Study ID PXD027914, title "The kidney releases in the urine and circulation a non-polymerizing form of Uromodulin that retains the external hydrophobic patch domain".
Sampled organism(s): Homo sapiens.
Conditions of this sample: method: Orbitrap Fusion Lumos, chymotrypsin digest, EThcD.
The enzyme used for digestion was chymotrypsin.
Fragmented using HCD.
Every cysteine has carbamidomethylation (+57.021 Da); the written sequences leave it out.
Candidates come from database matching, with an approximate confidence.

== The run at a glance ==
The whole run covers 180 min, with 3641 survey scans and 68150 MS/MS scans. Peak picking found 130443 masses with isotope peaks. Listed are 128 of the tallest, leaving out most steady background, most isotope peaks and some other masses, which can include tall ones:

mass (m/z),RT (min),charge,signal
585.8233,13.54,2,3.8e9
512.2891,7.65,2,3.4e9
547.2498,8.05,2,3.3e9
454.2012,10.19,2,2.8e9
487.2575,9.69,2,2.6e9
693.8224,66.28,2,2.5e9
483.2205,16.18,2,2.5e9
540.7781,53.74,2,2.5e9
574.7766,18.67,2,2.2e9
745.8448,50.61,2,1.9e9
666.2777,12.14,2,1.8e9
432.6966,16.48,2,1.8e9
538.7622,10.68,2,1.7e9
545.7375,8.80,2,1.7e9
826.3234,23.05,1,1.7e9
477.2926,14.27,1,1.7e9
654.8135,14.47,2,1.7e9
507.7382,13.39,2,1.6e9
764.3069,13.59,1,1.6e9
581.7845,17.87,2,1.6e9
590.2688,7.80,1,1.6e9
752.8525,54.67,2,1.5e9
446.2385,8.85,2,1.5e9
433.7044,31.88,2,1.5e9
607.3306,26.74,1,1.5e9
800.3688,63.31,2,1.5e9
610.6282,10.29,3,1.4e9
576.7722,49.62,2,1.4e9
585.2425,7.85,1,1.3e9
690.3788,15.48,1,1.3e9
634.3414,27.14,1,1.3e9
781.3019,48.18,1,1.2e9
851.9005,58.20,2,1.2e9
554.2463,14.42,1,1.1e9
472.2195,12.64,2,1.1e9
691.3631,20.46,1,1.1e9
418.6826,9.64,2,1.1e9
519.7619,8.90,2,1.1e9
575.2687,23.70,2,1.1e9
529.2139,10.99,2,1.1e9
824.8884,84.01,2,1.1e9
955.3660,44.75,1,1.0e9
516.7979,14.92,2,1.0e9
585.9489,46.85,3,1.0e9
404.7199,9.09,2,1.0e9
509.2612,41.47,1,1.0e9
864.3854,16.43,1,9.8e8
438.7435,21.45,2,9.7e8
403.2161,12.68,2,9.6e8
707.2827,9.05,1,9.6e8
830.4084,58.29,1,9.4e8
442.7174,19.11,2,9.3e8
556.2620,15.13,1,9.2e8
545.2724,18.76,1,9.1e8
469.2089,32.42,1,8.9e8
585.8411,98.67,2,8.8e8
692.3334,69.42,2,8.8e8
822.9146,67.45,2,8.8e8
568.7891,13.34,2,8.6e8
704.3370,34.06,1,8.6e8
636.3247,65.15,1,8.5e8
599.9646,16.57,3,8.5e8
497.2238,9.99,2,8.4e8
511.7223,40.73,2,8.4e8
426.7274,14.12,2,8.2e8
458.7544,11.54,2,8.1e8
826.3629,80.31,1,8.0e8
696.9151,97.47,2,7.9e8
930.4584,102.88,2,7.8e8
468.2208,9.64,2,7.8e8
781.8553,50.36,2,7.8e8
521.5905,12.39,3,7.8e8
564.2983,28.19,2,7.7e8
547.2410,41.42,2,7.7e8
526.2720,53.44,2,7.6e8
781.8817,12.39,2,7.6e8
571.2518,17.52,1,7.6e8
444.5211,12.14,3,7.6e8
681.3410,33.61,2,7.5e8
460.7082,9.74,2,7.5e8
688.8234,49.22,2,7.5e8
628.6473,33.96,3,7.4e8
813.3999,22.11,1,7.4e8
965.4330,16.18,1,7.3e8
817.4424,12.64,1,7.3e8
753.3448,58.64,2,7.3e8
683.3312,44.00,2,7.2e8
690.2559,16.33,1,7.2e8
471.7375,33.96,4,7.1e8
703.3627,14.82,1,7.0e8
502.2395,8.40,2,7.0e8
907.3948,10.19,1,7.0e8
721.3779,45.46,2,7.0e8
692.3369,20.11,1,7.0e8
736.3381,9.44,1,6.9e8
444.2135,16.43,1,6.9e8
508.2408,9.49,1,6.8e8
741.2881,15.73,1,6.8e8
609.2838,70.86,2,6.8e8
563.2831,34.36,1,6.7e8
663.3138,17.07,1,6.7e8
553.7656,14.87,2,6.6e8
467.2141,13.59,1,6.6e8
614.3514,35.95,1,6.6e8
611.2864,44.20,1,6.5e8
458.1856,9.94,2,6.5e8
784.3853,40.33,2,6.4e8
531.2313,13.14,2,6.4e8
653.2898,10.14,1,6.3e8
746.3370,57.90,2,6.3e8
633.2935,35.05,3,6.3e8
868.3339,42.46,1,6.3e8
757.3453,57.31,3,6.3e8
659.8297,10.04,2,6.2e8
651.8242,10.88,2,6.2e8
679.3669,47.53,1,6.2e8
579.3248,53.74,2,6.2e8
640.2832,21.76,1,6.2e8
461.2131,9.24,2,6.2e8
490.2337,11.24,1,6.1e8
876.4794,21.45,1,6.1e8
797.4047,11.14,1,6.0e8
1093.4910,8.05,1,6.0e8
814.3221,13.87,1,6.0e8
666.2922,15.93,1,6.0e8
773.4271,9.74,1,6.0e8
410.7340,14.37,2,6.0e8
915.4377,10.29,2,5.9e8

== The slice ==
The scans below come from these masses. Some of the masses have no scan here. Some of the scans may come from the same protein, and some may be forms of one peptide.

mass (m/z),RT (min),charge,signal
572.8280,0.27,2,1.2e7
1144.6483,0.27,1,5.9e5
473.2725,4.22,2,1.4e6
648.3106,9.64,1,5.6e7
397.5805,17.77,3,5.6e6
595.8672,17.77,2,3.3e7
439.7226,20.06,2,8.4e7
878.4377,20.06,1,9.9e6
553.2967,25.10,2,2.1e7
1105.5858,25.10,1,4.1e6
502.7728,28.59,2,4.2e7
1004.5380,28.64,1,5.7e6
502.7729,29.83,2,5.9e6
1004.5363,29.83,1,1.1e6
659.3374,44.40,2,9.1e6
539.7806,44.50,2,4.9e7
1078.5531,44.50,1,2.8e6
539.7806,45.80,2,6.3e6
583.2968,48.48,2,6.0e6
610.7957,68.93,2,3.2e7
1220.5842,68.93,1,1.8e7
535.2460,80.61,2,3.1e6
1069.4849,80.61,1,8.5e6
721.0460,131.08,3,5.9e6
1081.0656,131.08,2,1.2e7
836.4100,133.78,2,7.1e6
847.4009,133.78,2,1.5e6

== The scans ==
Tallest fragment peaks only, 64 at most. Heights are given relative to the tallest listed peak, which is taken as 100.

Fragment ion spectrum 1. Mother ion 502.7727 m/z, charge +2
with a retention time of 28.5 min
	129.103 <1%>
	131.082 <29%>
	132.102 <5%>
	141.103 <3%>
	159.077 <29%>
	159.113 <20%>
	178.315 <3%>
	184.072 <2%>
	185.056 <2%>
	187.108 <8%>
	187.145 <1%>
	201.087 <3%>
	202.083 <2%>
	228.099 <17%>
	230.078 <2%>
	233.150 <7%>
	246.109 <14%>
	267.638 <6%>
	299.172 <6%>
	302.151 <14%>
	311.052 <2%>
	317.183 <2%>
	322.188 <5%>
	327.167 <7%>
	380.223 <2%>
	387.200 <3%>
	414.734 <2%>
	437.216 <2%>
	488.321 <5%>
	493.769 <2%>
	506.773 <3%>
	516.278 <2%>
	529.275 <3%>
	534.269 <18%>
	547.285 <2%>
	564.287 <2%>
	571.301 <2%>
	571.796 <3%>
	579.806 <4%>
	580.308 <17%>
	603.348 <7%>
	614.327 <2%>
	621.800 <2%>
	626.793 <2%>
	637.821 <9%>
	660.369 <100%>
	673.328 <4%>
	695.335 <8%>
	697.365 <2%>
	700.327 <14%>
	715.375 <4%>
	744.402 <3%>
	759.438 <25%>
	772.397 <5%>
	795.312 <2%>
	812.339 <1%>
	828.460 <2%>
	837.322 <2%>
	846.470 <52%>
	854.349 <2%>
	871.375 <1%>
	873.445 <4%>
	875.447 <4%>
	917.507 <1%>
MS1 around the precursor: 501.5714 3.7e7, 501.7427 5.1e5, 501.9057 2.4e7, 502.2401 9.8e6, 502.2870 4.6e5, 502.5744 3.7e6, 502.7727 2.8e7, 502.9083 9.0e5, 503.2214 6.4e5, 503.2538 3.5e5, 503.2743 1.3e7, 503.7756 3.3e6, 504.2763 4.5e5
Fragment ions: 132.10 [y1], 233.15 [y2], 488.32 [y4], 603.35 [y5], 660.37 [y6], 759.44 [y7], 380.22 [y7++], 846.47 [y8], 917.51 [y9], 159.08 [b2], 246.11 [b3], 673.33 [b7], 772.40 [b8], 873.45 [b9], 828.46 [y8-H2O], 414.73 [y8-H2O++], 228.10 [b3-H2O], 327.17 [b4-H2O], 131.08 [a2], 744.40 [a8], 493.77 [precursor-H2O++], 159.11 [internal SV-CO], 187.11 [internal SV]
Candidate: SASVGDRVTI [0.99]
Protein: Immunoglobulin kappa light chain (P0DOX7) (or a close relative)

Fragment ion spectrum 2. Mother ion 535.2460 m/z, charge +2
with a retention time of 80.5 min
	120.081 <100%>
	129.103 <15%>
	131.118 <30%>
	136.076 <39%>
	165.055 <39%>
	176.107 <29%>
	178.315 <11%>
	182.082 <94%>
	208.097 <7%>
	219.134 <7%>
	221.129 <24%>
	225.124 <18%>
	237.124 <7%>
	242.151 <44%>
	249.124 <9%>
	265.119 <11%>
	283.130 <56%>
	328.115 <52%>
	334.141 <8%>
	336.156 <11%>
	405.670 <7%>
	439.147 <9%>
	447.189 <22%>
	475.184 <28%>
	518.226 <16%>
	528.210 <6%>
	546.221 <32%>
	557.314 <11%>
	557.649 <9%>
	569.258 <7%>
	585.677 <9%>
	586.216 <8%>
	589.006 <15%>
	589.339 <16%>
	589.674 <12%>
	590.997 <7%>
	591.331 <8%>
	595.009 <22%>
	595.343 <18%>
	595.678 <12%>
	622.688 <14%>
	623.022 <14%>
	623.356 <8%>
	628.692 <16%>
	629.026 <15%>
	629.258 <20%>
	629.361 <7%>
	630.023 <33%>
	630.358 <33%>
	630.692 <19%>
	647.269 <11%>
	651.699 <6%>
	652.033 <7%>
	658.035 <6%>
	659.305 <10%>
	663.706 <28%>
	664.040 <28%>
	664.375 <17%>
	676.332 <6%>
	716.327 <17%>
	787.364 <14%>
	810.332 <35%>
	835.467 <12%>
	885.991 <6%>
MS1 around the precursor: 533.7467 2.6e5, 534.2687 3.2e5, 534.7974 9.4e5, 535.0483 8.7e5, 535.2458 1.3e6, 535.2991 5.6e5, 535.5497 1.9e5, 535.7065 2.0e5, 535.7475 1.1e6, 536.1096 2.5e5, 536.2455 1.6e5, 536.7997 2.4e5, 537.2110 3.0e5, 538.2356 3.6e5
Fragment ions: 182.08 [y1], 283.13 [y2], 242.15 [b2], 569.26 [b5], 716.33 [b6], 787.36 [b7], 265.12 [y2-H2O], 336.16 [y3-H2O], 810.33 [y7-H2O], 225.12 [b2-NH3], 328.12 [internal PDD], 334.14 [internal DFA], 475.18 [internal PDDF], 546.22 [internal PDDFA], 647.27 [internal PDDFAT], 120.08 [imm F], 136.08 [imm Y]
Candidate: LQPDDFATY [0.99]
Protein: Immunoglobulin kappa light chain (P0DOX7) (or a close relative)

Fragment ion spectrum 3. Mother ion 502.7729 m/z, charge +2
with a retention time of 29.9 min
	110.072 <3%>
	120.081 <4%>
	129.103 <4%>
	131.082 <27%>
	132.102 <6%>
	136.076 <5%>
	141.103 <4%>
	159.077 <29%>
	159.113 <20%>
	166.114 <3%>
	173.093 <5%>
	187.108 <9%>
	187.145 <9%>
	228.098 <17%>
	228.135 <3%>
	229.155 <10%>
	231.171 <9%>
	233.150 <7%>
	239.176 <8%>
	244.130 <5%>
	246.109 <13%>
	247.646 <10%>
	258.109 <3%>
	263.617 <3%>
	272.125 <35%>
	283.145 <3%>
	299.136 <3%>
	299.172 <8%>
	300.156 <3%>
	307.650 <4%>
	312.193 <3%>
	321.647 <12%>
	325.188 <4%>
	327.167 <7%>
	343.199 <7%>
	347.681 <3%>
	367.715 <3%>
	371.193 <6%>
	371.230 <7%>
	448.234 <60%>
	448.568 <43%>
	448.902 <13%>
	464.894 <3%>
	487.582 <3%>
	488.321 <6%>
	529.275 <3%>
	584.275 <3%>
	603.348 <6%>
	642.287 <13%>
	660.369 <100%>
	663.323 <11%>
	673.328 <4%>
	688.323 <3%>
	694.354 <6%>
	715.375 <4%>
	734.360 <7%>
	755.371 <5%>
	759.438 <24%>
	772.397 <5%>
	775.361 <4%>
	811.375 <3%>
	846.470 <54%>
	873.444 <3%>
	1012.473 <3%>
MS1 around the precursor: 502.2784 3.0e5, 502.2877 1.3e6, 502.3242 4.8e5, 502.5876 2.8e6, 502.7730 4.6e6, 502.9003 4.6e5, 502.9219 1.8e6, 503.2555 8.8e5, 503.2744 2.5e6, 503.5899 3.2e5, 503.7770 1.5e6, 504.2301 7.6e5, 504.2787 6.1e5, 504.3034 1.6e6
Same precursor as scan 1. The peaks in common include scan 1's b9, y1, y2, y4, y5, y6, y7 and y8.
Fragment ions: 132.10 [y1], 233.15 [y2], 488.32 [y4], 603.35 [y5], 660.37 [y6], 759.44 [y7], 846.47 [y8], 159.08 [b2], 246.11 [b3], 673.33 [b7], 772.40 [b8], 873.44 [b9], 228.10 [b3-H2O], 327.17 [b4-H2O], 755.37 [b8-NH3], 131.08 [a2], 159.11 [internal SV-CO], 187.11 [internal SV], 244.13 [internal SVG], 272.13 [internal VGD]
Candidate: SASVGDRVTI [0.99]
Protein: Immunoglobulin kappa light chain (P0DOX7) (or a close relative)

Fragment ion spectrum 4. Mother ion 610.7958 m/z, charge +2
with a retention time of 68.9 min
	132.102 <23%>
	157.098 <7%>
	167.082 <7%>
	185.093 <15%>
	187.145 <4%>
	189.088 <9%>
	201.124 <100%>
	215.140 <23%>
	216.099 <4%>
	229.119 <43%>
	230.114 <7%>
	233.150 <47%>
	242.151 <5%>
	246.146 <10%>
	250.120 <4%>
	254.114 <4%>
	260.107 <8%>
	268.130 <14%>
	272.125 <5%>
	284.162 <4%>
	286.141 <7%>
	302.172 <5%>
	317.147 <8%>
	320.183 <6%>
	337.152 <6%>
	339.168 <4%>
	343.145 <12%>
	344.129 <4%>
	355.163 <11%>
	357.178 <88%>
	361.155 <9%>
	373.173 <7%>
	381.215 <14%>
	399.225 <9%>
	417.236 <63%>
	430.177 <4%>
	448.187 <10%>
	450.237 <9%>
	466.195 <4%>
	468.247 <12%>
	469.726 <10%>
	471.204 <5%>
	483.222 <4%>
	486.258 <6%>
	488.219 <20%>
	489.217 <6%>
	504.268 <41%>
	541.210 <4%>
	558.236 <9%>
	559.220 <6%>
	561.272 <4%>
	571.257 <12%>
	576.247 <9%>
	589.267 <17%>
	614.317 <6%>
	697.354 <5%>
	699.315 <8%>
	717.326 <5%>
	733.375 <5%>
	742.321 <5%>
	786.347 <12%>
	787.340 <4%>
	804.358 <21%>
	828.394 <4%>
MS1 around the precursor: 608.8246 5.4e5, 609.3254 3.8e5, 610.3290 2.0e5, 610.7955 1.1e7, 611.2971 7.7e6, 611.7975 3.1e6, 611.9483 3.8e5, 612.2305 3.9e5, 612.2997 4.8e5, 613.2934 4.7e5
Fragment ions: 132.10 [y1], 233.15 [y2], 320.18 [y3], 417.24 [y4], 504.27 [y5], 733.38 [y7], 229.12 [b2], 357.18 [b3], 488.22 [b4], 589.27 [b5], 717.33 [b6], 804.36 [b7], 215.14 [y2-H2O], 302.17 [y3-H2O], 399.23 [y4-H2O], 486.26 [y5-H2O], 614.32 [y6-H2O], 339.17 [b3-H2O], 571.26 [b5-H2O], 699.32 [b6-H2O], 786.35 [b7-H2O], 787.34 [b7-NH3], 201.12 [a2], 561.27 [a5], 157.10 [internal SP-CO], 167.08 [internal SP-H2O], 185.09 [internal SP], 189.09 [internal ST], 216.10 [internal QS], 230.11 [internal TQ], 242.15 [internal IQ], 254.11 [internal SPS-H2O], 260.11 [internal QM], 268.13 [internal PST-H2O], 272.13 [internal SPS], 286.14 [internal PST], 317.15 [internal TQS], 343.15 [internal QMT-H2O], 361.16 [internal QMT], 373.17 [internal SPST], 448.19 [internal MTQS], 489.22 [internal QMTQ]
Candidate: DIQMTQSPSTL [0.99]
Protein: Immunoglobulin kappa light chain (P0DOX7) (or a close relative)

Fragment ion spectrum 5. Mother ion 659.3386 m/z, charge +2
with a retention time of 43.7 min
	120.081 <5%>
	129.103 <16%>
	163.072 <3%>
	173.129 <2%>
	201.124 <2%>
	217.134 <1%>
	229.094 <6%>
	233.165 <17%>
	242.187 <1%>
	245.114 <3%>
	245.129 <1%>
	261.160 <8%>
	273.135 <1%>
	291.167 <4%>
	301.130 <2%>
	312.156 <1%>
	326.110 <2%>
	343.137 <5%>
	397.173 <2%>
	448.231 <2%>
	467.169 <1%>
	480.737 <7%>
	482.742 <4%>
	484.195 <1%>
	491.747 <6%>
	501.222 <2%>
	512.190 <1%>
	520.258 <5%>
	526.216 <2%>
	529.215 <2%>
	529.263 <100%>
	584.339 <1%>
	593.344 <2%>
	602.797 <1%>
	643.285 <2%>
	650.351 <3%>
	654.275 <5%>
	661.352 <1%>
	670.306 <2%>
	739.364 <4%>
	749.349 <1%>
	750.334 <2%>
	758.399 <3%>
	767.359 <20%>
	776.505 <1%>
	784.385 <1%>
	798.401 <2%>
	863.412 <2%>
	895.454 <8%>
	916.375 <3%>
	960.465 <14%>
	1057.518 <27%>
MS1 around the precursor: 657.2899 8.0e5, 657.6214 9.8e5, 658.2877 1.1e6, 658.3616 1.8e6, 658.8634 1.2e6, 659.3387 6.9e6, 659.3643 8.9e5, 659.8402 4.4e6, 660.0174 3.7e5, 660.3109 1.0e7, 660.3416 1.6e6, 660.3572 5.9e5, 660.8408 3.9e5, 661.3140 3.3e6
Fragment ions: 163.07 [y2], 291.17 [y3], 661.35 [y6], 863.41 [y8], 960.47 [y9], 480.74 [y9++], 1057.52 [y10], 529.26 [y10++], 602.80 [y11++], 261.16 [b2], 520.26 [y10-H2O++], 233.17 [a2], 217.13 [internal FP-CO], 242.19 [internal LK], 245.13 [internal FP], 397.17 [internal PPSD], 526.22 [internal PPSDE], 654.28 [internal PPSDEQ], 670.31 [internal PSDEQL], 120.08 [imm F]
Candidate: IFPPSDEQLKSG [0.99]
Protein: Immunoglobulin kappa light chain (P0DOX7) (or a close relative)

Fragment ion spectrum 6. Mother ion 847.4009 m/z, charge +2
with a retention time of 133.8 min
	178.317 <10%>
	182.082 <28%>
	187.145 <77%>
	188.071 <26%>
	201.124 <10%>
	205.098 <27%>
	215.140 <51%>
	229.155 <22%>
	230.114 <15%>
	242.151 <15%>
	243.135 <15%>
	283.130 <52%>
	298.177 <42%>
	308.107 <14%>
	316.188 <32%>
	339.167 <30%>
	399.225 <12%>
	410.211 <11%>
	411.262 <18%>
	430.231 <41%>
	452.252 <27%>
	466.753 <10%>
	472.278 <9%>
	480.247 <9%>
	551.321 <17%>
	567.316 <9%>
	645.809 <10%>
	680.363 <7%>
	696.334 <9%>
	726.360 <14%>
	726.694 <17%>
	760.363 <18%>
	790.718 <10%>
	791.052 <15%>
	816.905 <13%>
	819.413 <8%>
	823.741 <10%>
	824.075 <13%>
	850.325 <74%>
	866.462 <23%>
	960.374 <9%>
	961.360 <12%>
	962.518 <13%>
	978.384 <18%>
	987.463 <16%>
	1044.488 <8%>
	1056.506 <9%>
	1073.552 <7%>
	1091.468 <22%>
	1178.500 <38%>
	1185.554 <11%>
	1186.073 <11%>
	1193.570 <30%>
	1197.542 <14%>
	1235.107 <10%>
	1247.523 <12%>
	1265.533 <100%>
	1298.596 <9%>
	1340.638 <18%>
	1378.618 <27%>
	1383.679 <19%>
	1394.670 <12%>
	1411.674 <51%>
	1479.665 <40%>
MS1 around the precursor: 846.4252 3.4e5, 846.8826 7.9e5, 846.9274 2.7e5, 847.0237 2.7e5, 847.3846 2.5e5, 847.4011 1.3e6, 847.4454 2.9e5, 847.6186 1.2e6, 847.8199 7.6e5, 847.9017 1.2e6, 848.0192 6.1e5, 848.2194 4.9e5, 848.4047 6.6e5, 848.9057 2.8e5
Against scan 2, this peptide measures about 624.31 Da heavier. Recurring here: that scan's y1 and y2. Moved by the same mass: scan 2's b5 to 1193.57 (b11 here), b6 to 1340.64 (b12 here), b7 to 1411.67 (b13 here).
Fragment ions: 182.08 [y1], 283.13 [y2], 850.33 [y7], 978.38 [y8], 1091.47 [y9], 1178.50 [y10], 1265.53 [y11], 1378.62 [y12], 1479.67 [y13], 215.14 [b2], 316.19 [b3], 1193.57 [b11], 1340.64 [b12], 1411.67 [b13], 960.37 [y8-H2O], 961.36 [y8-NH3], 1247.52 [y11-H2O], 298.18 [b3-H2O], 411.26 [b4-H2O], 187.15 [a2], 1383.68 [a13], 201.12 [internal IS], 242.15 [internal LQ]
Candidate: TLTISSLQPDDFATY and a sodium ion in place of a proton (+21.982 Da), position not fixed by the fragments [0.90]
Protein: Immunoglobulin kappa light chain (P0DOX7) (or a close relative)

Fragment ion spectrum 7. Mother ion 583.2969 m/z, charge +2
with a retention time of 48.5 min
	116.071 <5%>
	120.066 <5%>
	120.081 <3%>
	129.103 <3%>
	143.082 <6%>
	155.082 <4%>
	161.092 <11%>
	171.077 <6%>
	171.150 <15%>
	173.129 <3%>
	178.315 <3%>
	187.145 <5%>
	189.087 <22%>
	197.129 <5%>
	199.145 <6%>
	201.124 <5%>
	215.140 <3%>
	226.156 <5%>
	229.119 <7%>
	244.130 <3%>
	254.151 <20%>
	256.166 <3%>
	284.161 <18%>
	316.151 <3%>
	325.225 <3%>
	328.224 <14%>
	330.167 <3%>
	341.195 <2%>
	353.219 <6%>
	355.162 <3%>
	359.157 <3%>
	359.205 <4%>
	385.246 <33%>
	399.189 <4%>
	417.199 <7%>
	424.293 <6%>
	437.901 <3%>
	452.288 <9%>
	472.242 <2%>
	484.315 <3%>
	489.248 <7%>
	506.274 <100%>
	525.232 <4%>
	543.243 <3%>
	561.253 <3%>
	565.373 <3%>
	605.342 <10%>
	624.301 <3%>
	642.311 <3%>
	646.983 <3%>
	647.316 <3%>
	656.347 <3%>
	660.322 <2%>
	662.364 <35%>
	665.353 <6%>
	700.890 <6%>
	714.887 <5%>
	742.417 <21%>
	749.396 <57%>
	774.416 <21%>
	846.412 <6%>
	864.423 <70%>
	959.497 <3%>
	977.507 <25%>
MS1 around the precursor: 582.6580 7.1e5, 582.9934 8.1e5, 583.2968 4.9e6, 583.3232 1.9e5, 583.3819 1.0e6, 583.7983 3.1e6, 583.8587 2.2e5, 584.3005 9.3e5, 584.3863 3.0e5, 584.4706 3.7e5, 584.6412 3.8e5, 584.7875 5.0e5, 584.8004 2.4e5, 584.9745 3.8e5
Fragment ions: 506.27 [y4], 605.34 [y5], 662.36 [y6], 749.40 [y7], 417.20 [b4], 561.25 [b6], 660.32 [b7], 489.25 [y4-NH3], 399.19 [b4-H2O], 543.24 [b6-H2O], 642.31 [b7-H2O], 244.13 [internal SGV], 254.15 [internal GVP], 284.16 [internal VPS], 330.17 [internal SLE], 341.20 [internal PSR], 120.08 [imm F]
Candidate: SSLESGVPSRF [0.90]
Protein: Immunoglobulin kappa light chain (P0DOX7) (or a close relative)

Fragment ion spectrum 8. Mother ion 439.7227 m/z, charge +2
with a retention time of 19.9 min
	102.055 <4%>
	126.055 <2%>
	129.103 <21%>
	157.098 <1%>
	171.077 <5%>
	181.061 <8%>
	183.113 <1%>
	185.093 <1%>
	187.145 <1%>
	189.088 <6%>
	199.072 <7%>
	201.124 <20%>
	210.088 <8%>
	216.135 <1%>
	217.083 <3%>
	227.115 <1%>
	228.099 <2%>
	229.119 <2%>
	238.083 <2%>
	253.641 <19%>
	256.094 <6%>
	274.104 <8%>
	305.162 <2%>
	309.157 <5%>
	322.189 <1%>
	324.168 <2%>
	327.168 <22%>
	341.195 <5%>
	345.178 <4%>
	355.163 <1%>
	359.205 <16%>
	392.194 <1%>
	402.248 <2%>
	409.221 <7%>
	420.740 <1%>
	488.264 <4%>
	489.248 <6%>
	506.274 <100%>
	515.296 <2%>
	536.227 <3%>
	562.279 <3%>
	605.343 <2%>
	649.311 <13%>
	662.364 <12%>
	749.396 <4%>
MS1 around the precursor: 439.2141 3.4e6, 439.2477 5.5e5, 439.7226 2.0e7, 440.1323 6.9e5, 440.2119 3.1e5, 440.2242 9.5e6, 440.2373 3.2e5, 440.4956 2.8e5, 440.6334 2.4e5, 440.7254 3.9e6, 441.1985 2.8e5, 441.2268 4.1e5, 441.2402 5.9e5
Against scan 7, this peptide measures about 287.15 Da lighter. Shared peaks include scan 7's y4, y5, y6 and y7. Shifted by that mass: scan 7's b6 to 274.10 (b3 here).
Fragment ions: 322.19 [y2], 409.22 [y3], 506.27 [y4], 253.64 [y4++], 605.34 [y5], 662.36 [y6], 749.40 [y7], 217.08 [b2], 274.10 [b3], 305.16 [y2-NH3], 392.19 [y3-NH3], 488.26 [y4-H2O], 489.25 [y4-NH3], 199.07 [b2-H2O], 256.09 [b3-H2O], 355.16 [b4-H2O], 102.06 [a1], 189.09 [a2], 129.10 [internal GV-CO], 157.10 [internal GV], 185.09 [internal PS], 341.20 [internal PSR]
Candidate: ESGVPSRF [0.99]
Protein: Immunoglobulin kappa light chain (P0DOX7) (or a close relative)

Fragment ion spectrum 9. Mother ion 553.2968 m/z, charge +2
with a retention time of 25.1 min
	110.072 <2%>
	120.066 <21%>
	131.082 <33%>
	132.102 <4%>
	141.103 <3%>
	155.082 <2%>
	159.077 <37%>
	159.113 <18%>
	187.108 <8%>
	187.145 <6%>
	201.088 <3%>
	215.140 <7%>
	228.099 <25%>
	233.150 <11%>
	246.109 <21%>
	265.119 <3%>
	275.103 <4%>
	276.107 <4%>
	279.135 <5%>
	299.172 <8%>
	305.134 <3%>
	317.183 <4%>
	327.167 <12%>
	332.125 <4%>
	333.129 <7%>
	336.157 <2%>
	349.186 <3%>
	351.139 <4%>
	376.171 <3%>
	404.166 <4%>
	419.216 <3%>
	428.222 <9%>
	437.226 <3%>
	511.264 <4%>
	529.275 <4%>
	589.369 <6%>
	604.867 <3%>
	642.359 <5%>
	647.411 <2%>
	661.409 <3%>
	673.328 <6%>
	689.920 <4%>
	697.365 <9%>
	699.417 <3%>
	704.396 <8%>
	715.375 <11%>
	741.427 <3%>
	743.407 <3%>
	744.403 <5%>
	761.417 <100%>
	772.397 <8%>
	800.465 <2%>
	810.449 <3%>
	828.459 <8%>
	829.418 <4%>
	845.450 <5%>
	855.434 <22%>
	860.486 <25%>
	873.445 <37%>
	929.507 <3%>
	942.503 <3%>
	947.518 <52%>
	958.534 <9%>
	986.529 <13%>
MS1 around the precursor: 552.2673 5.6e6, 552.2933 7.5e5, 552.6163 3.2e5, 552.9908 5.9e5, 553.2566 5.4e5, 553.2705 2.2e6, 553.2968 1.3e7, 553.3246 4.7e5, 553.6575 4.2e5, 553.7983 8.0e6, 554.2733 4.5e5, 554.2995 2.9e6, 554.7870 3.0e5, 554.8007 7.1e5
Relative to scan 3, this peptide measures about 101.05 Da heavier. The peaks in common include that scan's b2, b3, b7, b8 and b9. Shifted by that mass: scan 3's y1 to 233.15 (y2 here), y4 to 589.37 (y5 here), y5 to 704.40 (y6 here), y6 to 761.42 (y7 here), y7 to 860.49 (y8 here).
Fragment ions: 120.07 [y1], 233.15 [y2], 589.37 [y5], 704.40 [y6], 761.42 [y7], 860.49 [y8], 947.52 [y9], 159.08 [b2], 246.11 [b3], 673.33 [b7], 772.40 [b8], 873.45 [b9], 437.23 [b9++], 986.53 [b10], 215.14 [y2-H2O], 743.41 [y7-H2O], 929.51 [y9-H2O], 228.10 [b3-H2O], 327.17 [b4-H2O], 855.43 [b9-H2O], 428.22 [b9-H2O++], 131.08 [a2], 744.40 [a8], 845.45 [a9], 958.53 [a10], 159.11 [internal SV-CO], 187.11 [internal SV]
Candidate: SASVGDRVTIT [0.99]
Protein: Immunoglobulin kappa light chain (P0DOX7) (or a close relative)

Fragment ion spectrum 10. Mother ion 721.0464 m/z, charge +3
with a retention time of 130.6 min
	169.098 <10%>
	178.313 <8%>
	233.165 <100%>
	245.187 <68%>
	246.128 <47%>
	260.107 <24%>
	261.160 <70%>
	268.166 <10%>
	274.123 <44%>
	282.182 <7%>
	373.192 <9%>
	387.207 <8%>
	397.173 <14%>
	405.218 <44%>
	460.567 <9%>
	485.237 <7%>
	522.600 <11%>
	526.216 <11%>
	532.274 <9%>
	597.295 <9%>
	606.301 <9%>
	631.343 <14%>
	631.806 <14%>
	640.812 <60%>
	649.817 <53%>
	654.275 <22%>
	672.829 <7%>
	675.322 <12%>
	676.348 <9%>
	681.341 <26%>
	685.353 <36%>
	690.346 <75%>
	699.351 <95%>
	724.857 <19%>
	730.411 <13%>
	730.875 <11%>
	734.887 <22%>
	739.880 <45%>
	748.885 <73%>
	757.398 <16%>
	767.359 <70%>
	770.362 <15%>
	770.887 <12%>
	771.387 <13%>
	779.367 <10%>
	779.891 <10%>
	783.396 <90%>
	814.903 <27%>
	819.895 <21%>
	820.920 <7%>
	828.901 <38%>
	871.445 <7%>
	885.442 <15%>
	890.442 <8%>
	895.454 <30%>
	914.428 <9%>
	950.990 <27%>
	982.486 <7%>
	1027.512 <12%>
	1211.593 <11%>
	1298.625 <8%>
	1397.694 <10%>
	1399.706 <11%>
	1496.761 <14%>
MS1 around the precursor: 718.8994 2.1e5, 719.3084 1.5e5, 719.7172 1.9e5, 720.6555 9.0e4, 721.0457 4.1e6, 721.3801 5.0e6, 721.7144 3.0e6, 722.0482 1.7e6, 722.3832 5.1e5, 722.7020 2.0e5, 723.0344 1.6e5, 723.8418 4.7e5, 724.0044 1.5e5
Fragment ions: 245.19 [y2], 405.22 [y3], 950.99 [y18++], 261.16 [b2], 914.43 [b8], 1027.51 [b9], 779.89 [b15++], 387.21 [y3-H2O], 770.89 [b15-H2O++], 820.92 [b16-NH3++], 233.17 [a2], 373.19 [internal VCL], 397.17 [internal PPSD], 526.22 [internal PPSDE], 654.28 [internal PPSDEQ], 771.39 [b15-H2O++ isotope]
Candidate: IFPPSDEQLKSGTASVVCLL [0.90]
Protein: Immunoglobulin kappa light chain (P0DOX7) (or a close relative)

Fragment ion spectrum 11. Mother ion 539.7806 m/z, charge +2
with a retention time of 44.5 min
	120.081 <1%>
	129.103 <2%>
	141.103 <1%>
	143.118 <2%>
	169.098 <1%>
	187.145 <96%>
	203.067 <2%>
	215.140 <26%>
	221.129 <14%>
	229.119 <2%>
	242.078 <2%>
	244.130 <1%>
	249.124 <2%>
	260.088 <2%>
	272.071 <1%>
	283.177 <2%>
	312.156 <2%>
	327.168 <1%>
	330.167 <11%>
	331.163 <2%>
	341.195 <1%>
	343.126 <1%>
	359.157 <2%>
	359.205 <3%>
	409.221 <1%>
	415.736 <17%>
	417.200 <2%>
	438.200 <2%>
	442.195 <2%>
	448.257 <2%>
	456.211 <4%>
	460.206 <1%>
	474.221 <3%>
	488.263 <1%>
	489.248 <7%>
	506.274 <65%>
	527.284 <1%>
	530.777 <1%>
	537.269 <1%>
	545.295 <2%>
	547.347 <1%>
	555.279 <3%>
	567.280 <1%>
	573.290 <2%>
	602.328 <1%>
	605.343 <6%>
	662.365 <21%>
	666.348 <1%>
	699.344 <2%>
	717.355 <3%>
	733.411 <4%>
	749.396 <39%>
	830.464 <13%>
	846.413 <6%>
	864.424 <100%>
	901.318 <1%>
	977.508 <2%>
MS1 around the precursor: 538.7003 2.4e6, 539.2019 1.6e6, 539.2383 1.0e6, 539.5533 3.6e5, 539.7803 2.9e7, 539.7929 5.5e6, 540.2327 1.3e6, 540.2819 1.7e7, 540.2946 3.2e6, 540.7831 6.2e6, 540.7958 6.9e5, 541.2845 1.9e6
Compared with scan 7, this peptide measures about 87.03 Da lighter. The peaks in common include scan 7's y4, y5, y6 and y7. Shifted by that mass: scan 7's b4 to 330.17 (b3 here), b6 to 474.22 (b5 here), b7 to 573.29 (b6 here).
Fragment ions: 409.22 [y3], 506.27 [y4], 605.34 [y5], 662.37 [y6], 749.40 [y7], 330.17 [b3], 417.20 [b4], 474.22 [b5], 573.29 [b6], 488.26 [y4-H2O], 489.25 [y4-NH3], 312.16 [b3-H2O], 456.21 [b5-H2O], 555.28 [b6-H2O], 545.30 [a6], 530.78 [precursor-H2O++], 244.13 [internal SGV], 341.20 [internal PSR], 120.08 [imm F]
Candidate: SLESGVPSRF [0.99]
Protein: Immunoglobulin kappa light chain (P0DOX7) (or a close relative)

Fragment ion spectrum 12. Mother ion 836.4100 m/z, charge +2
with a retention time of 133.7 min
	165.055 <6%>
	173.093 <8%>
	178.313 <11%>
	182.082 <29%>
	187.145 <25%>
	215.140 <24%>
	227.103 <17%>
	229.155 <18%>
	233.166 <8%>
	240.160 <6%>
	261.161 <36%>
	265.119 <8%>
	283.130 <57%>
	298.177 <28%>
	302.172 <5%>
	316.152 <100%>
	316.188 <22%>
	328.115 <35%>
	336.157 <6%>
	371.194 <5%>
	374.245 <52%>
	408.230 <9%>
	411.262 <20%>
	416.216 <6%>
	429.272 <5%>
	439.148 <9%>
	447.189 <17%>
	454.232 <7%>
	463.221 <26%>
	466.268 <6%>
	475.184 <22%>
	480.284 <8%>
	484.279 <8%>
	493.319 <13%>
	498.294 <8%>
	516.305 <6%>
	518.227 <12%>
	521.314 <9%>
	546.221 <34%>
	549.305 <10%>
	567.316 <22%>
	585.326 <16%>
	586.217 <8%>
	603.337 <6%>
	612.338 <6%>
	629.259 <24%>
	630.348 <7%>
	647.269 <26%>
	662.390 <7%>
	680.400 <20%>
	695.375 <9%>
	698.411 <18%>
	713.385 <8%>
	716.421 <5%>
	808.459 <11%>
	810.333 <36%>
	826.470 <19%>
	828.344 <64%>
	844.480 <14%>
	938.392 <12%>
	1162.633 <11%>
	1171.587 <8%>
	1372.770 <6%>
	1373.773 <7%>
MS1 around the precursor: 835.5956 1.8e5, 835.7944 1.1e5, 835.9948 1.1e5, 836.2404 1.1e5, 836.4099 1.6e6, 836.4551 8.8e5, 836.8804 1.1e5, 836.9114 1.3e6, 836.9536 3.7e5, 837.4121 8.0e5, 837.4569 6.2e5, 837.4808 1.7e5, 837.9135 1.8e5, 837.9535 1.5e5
Against scan 6, the neutral mass is about 21.98 Da lighter. Shared peaks include scan 6's b2, b3, y1 and y2. Moved by the same mass: that scan's b11 to 1171.59, y7 to 828.34.
Fragment ions: 182.08 [y1], 283.13 [y2], 828.34 [y7], 215.14 [b2], 316.19 [b3], 429.27 [b4], 516.31 [b5], 603.34 [b6], 716.42 [b7], 844.48 [b8], 1171.59 [b11], 265.12 [y2-H2O], 336.16 [y3-H2O], 810.33 [y7-H2O], 938.39 [y8-H2O], 298.18 [b3-H2O], 411.26 [b4-H2O], 498.29 [b5-H2O], 585.33 [b6-H2O], 698.41 [b7-H2O], 826.47 [b8-H2O], 187.15 [a2], 302.17 [internal TIS], 328.12 [internal PDD], 416.22 [internal SSLQ], 454.23 [internal LQPD], 475.18 [internal PDDF], 546.22 [internal PDDFA], 647.27 [internal PDDFAT]
Candidate: TLTISSLQPDDFATY [0.99]
Protein: Immunoglobulin kappa light chain (P0DOX7) (or a close relative)

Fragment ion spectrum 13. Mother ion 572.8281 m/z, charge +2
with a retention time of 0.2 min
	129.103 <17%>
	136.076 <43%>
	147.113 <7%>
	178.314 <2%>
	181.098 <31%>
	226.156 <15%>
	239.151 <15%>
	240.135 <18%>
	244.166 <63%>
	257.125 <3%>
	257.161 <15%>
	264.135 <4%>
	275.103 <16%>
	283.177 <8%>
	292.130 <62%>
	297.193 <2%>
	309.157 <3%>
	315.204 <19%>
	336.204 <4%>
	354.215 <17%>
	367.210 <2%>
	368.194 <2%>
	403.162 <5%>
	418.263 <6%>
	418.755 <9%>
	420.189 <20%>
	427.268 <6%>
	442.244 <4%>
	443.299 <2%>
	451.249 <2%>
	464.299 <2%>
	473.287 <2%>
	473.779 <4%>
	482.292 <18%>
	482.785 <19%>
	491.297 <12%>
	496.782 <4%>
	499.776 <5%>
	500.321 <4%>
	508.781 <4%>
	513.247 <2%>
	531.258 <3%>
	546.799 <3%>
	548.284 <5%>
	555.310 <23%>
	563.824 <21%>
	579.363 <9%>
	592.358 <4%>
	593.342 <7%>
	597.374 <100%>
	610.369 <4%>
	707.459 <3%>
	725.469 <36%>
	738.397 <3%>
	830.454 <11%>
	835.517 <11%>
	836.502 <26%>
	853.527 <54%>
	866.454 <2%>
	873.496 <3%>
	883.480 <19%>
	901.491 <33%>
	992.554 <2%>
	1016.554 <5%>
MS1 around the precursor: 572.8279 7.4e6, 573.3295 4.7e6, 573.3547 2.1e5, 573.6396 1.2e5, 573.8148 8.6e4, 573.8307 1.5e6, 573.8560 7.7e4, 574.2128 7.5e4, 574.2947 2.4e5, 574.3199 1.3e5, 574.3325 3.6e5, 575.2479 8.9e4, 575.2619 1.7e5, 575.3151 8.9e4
Fragment ions: 147.11 [y1], 244.17 [y2], 315.20 [y3], 443.30 [y4], 500.32 [y5], 597.37 [y6], 725.47 [y7], 853.53 [y8], 427.27 [y8++], 491.30 [y9++], 292.13 [b2], 420.19 [b3], 548.28 [b4], 830.45 [b7], 901.49 [b8], 451.25 [b8++], 499.78 [b9++], 129.10 [y1-H2O], 226.16 [y2-H2O], 297.19 [y3-H2O], 836.50 [y8-NH3], 418.76 [y8-NH3++], 482.79 [y9-NH3++], 275.10 [b2-NH3], 403.16 [b3-NH3], 531.26 [b4-NH3], 883.48 [b8-H2O], 442.24 [b8-H2O++], 264.14 [a2], 873.50 [a8], 563.82 [precursor-H2O++], 257.13 [internal QQ], 257.16 [internal QK], 283.18 [internal KPG], 354.22 [internal QKP], 136.08 [imm Y]
Candidate: YQQKPGKAPK [0.99]
Protein: Immunoglobulin kappa light chain (P0DOX7) (or a close relative)

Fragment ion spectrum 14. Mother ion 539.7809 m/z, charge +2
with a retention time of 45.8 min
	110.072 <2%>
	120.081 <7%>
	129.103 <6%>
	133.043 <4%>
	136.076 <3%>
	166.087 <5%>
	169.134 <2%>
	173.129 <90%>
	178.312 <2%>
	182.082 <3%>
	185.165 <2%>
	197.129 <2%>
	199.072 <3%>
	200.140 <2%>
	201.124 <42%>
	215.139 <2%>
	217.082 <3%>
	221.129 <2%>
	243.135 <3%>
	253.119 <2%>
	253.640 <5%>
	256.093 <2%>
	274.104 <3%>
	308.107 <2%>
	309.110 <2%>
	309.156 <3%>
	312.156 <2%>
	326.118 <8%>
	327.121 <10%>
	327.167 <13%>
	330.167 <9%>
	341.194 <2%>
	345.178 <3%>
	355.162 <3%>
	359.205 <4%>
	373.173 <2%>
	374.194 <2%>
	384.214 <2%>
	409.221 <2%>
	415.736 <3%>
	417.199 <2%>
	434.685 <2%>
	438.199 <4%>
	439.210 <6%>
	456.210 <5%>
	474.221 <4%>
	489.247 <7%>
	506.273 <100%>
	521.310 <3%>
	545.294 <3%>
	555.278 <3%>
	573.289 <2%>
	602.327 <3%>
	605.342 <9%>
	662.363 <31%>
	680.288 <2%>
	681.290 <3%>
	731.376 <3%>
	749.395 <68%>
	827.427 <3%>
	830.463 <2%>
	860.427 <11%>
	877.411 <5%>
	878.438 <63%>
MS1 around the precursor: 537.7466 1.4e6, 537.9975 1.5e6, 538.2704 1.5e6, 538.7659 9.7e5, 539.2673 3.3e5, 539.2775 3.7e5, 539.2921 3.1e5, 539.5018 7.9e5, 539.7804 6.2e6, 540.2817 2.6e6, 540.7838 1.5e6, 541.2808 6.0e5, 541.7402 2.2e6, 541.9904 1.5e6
The same precursor as scan 11. Recurring here: that scan's b4, b5, b6, y3, y4, y5, y6 and y7.
Fragment ions: 166.09 [y1], 409.22 [y3], 506.27 [y4], 605.34 [y5], 662.36 [y6], 749.40 [y7], 878.44 [y8], 201.12 [b2], 330.17 [b3], 417.20 [b4], 474.22 [b5], 573.29 [b6], 489.25 [y4-NH3], 860.43 [y8-H2O], 312.16 [b3-H2O], 456.21 [b5-H2O], 555.28 [b6-H2O], 173.13 [a2], 545.29 [a6], 169.13 [internal VP-CO], 197.13 [internal VP], 199.07 [internal ES-H2O], 215.14 [internal LE-CO], 217.08 [internal ES], 243.14 [internal LE], 256.09 [internal ESG-H2O], 274.10 [internal ESG], 341.19 [internal PSR], 373.17 [internal ESGV], 120.08 [imm F]
Candidate: SLESGVPSRF [0.99]
Protein: Immunoglobulin kappa light chain (P0DOX7) (or a close relative)

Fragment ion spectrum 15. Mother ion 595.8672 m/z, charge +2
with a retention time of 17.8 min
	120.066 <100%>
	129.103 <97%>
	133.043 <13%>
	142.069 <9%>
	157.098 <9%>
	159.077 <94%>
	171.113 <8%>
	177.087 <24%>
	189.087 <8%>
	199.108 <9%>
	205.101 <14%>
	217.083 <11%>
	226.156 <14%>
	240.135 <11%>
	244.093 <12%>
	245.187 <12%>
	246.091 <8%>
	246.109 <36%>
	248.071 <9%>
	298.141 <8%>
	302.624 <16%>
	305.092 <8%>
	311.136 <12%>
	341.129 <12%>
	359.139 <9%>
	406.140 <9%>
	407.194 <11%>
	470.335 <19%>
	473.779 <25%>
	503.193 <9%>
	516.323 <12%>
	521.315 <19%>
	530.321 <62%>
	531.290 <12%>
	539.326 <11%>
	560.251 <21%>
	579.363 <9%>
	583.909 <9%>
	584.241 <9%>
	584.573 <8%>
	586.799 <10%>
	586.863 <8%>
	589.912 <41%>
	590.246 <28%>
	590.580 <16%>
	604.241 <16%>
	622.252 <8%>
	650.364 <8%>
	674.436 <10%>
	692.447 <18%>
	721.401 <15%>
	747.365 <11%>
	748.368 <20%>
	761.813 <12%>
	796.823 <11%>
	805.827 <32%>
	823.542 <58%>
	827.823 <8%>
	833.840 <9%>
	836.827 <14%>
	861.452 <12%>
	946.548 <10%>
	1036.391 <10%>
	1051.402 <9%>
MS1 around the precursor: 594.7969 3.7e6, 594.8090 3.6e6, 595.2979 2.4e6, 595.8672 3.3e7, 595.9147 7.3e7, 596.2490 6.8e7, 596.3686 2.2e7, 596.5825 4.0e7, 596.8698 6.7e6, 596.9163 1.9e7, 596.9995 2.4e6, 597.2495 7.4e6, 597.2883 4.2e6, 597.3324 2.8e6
Fragment ions: 245.19 [y2], 470.34 [y4], 823.54 [y8], 650.36 [b6], 721.40 [b7], 946.55 [b9], 473.78 [b9++], 530.32 [b10++], 521.32 [b10-H2O++], 586.86 [precursor-H2O++]
Candidate: (-17.03)-QQKPGKAPKLL [0.98]
Protein: Immunoglobulin kappa light chain (P0DOX7) (or a close relative)

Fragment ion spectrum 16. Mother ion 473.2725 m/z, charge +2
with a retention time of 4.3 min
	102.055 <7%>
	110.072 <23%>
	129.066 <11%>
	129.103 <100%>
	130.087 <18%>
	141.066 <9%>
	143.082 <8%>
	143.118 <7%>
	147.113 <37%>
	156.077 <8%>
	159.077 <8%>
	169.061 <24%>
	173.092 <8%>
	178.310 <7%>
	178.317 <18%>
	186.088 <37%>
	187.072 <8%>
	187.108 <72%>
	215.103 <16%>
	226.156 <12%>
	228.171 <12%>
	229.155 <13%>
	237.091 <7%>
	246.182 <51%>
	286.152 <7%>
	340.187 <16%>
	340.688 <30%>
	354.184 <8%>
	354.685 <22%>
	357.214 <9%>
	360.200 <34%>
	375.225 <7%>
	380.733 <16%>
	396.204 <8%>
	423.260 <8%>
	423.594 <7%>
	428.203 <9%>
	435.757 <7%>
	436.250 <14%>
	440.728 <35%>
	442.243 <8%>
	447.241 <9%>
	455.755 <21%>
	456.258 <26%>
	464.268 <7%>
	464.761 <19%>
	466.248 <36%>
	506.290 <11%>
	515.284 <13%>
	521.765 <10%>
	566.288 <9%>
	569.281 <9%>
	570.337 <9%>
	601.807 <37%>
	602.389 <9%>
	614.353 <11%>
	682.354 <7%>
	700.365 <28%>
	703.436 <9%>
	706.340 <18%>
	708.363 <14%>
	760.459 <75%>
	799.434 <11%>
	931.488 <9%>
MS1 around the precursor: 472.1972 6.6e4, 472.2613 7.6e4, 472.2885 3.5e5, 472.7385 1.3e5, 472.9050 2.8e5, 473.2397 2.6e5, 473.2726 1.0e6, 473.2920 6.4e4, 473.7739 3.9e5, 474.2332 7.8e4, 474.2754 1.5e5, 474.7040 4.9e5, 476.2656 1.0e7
Fragment ions: 147.11 [y1], 246.18 [y2], 375.23 [y3], 602.39 [y5], 703.44 [y6], 760.46 [y7], 380.73 [y7++], 186.09 [b2], 700.37 [b7], 799.43 [b8], 129.10 [y1-H2O], 130.09 [y1-NH3], 228.17 [y2-H2O], 229.16 [y2-NH3], 357.21 [y3-H2O], 435.76 [y8-H2O++], 436.25 [y8-NH3++], 169.06 [b2-NH3], 682.35 [b7-H2O], 464.27 [precursor-H2O++], 464.76 [precursor-NH3++], 102.06 [imm E]
Candidate: GQGTKVEVK [0.99]
Protein: Immunoglobulin kappa light chain (P0DOX7)

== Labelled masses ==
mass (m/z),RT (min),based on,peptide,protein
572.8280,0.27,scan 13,YQQKPGKAPK,Immunoglobulin kappa light chain (P0DOX7) (or a close relative)
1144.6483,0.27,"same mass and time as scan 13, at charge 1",YQQKPGKAPK,Immunoglobulin kappa light chain (P0DOX7) (or a close relative)
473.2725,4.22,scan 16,GQGTKVEVK,Immunoglobulin kappa light chain (P0DOX7)
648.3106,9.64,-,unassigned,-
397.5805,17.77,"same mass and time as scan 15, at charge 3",(-17.03)-QQKPGKAPKLL,Immunoglobulin kappa light chain (P0DOX7) (or a close relative)
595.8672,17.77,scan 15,(-17.03)-QQKPGKAPKLL,Immunoglobulin kappa light chain (P0DOX7) (or a close relative)
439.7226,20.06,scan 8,ESGVPSRF,Immunoglobulin kappa light chain (P0DOX7) (or a close relative)
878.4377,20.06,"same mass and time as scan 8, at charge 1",ESGVPSRF,Immunoglobulin kappa light chain (P0DOX7) (or a close relative)
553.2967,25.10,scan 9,SASVGDRVTIT,Immunoglobulin kappa light chain (P0DOX7) (or a close relative)
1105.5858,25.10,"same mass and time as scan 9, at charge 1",SASVGDRVTIT,Immunoglobulin kappa light chain (P0DOX7) (or a close relative)
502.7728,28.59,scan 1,SASVGDRVTI,Immunoglobulin kappa light chain (P0DOX7) (or a close relative)
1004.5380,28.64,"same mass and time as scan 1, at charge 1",SASVGDRVTI,Immunoglobulin kappa light chain (P0DOX7) (or a close relative)
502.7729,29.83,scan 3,SASVGDRVTI,Immunoglobulin kappa light chain (P0DOX7) (or a close relative)
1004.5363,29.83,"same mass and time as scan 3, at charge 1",SASVGDRVTI,Immunoglobulin kappa light chain (P0DOX7) (or a close relative)
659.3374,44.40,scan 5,IFPPSDEQLKSG,Immunoglobulin kappa light chain (P0DOX7) (or a close relative)
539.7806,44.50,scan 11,SLESGVPSRF,Immunoglobulin kappa light chain (P0DOX7) (or a close relative)
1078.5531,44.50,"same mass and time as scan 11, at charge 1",SLESGVPSRF,Immunoglobulin kappa light chain (P0DOX7) (or a close relative)
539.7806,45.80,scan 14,SLESGVPSRF,Immunoglobulin kappa light chain (P0DOX7) (or a close relative)
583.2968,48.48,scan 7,SSLESGVPSRF,Immunoglobulin kappa light chain (P0DOX7) (or a close relative)
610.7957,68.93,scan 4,DIQMTQSPSTL,Immunoglobulin kappa light chain (P0DOX7) (or a close relative)
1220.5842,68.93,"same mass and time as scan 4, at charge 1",DIQMTQSPSTL,Immunoglobulin kappa light chain (P0DOX7) (or a close relative)
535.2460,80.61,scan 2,LQPDDFATY,Immunoglobulin kappa light chain (P0DOX7) (or a close relative)
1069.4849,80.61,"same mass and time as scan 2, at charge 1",LQPDDFATY,Immunoglobulin kappa light chain (P0DOX7) (or a close relative)
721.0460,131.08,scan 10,IFPPSDEQLKSGTASVVCLL,Immunoglobulin kappa light chain (P0DOX7) (or a close relative)
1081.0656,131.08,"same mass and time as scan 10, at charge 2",IFPPSDEQLKSGTASVVCLL,Immunoglobulin kappa light chain (P0DOX7) (or a close relative)
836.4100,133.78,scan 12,TLTISSLQPDDFATY,Immunoglobulin kappa light chain (P0DOX7) (or a close relative)
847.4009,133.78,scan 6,"TLTISSLQPDDFATY and a sodium ion in place of a proton (+21.982 Da), position not fixed by the fragments",Immunoglobulin kappa light chain (P0DOX7) (or a close relative)

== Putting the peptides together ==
- Scans 1, 2, 3, 4, 5, 6, 7, 8, 9, 10, 11, 12, 13, 14, 15 and 16: 13 peptides of Immunoglobulin kappa light chain (P0DOX7). These scans cover residues 1-22, 36-47, 52-62, 72-86, 99-107 and 117-136 of its 214 residues. 12 of the peptides could also come from a close relative.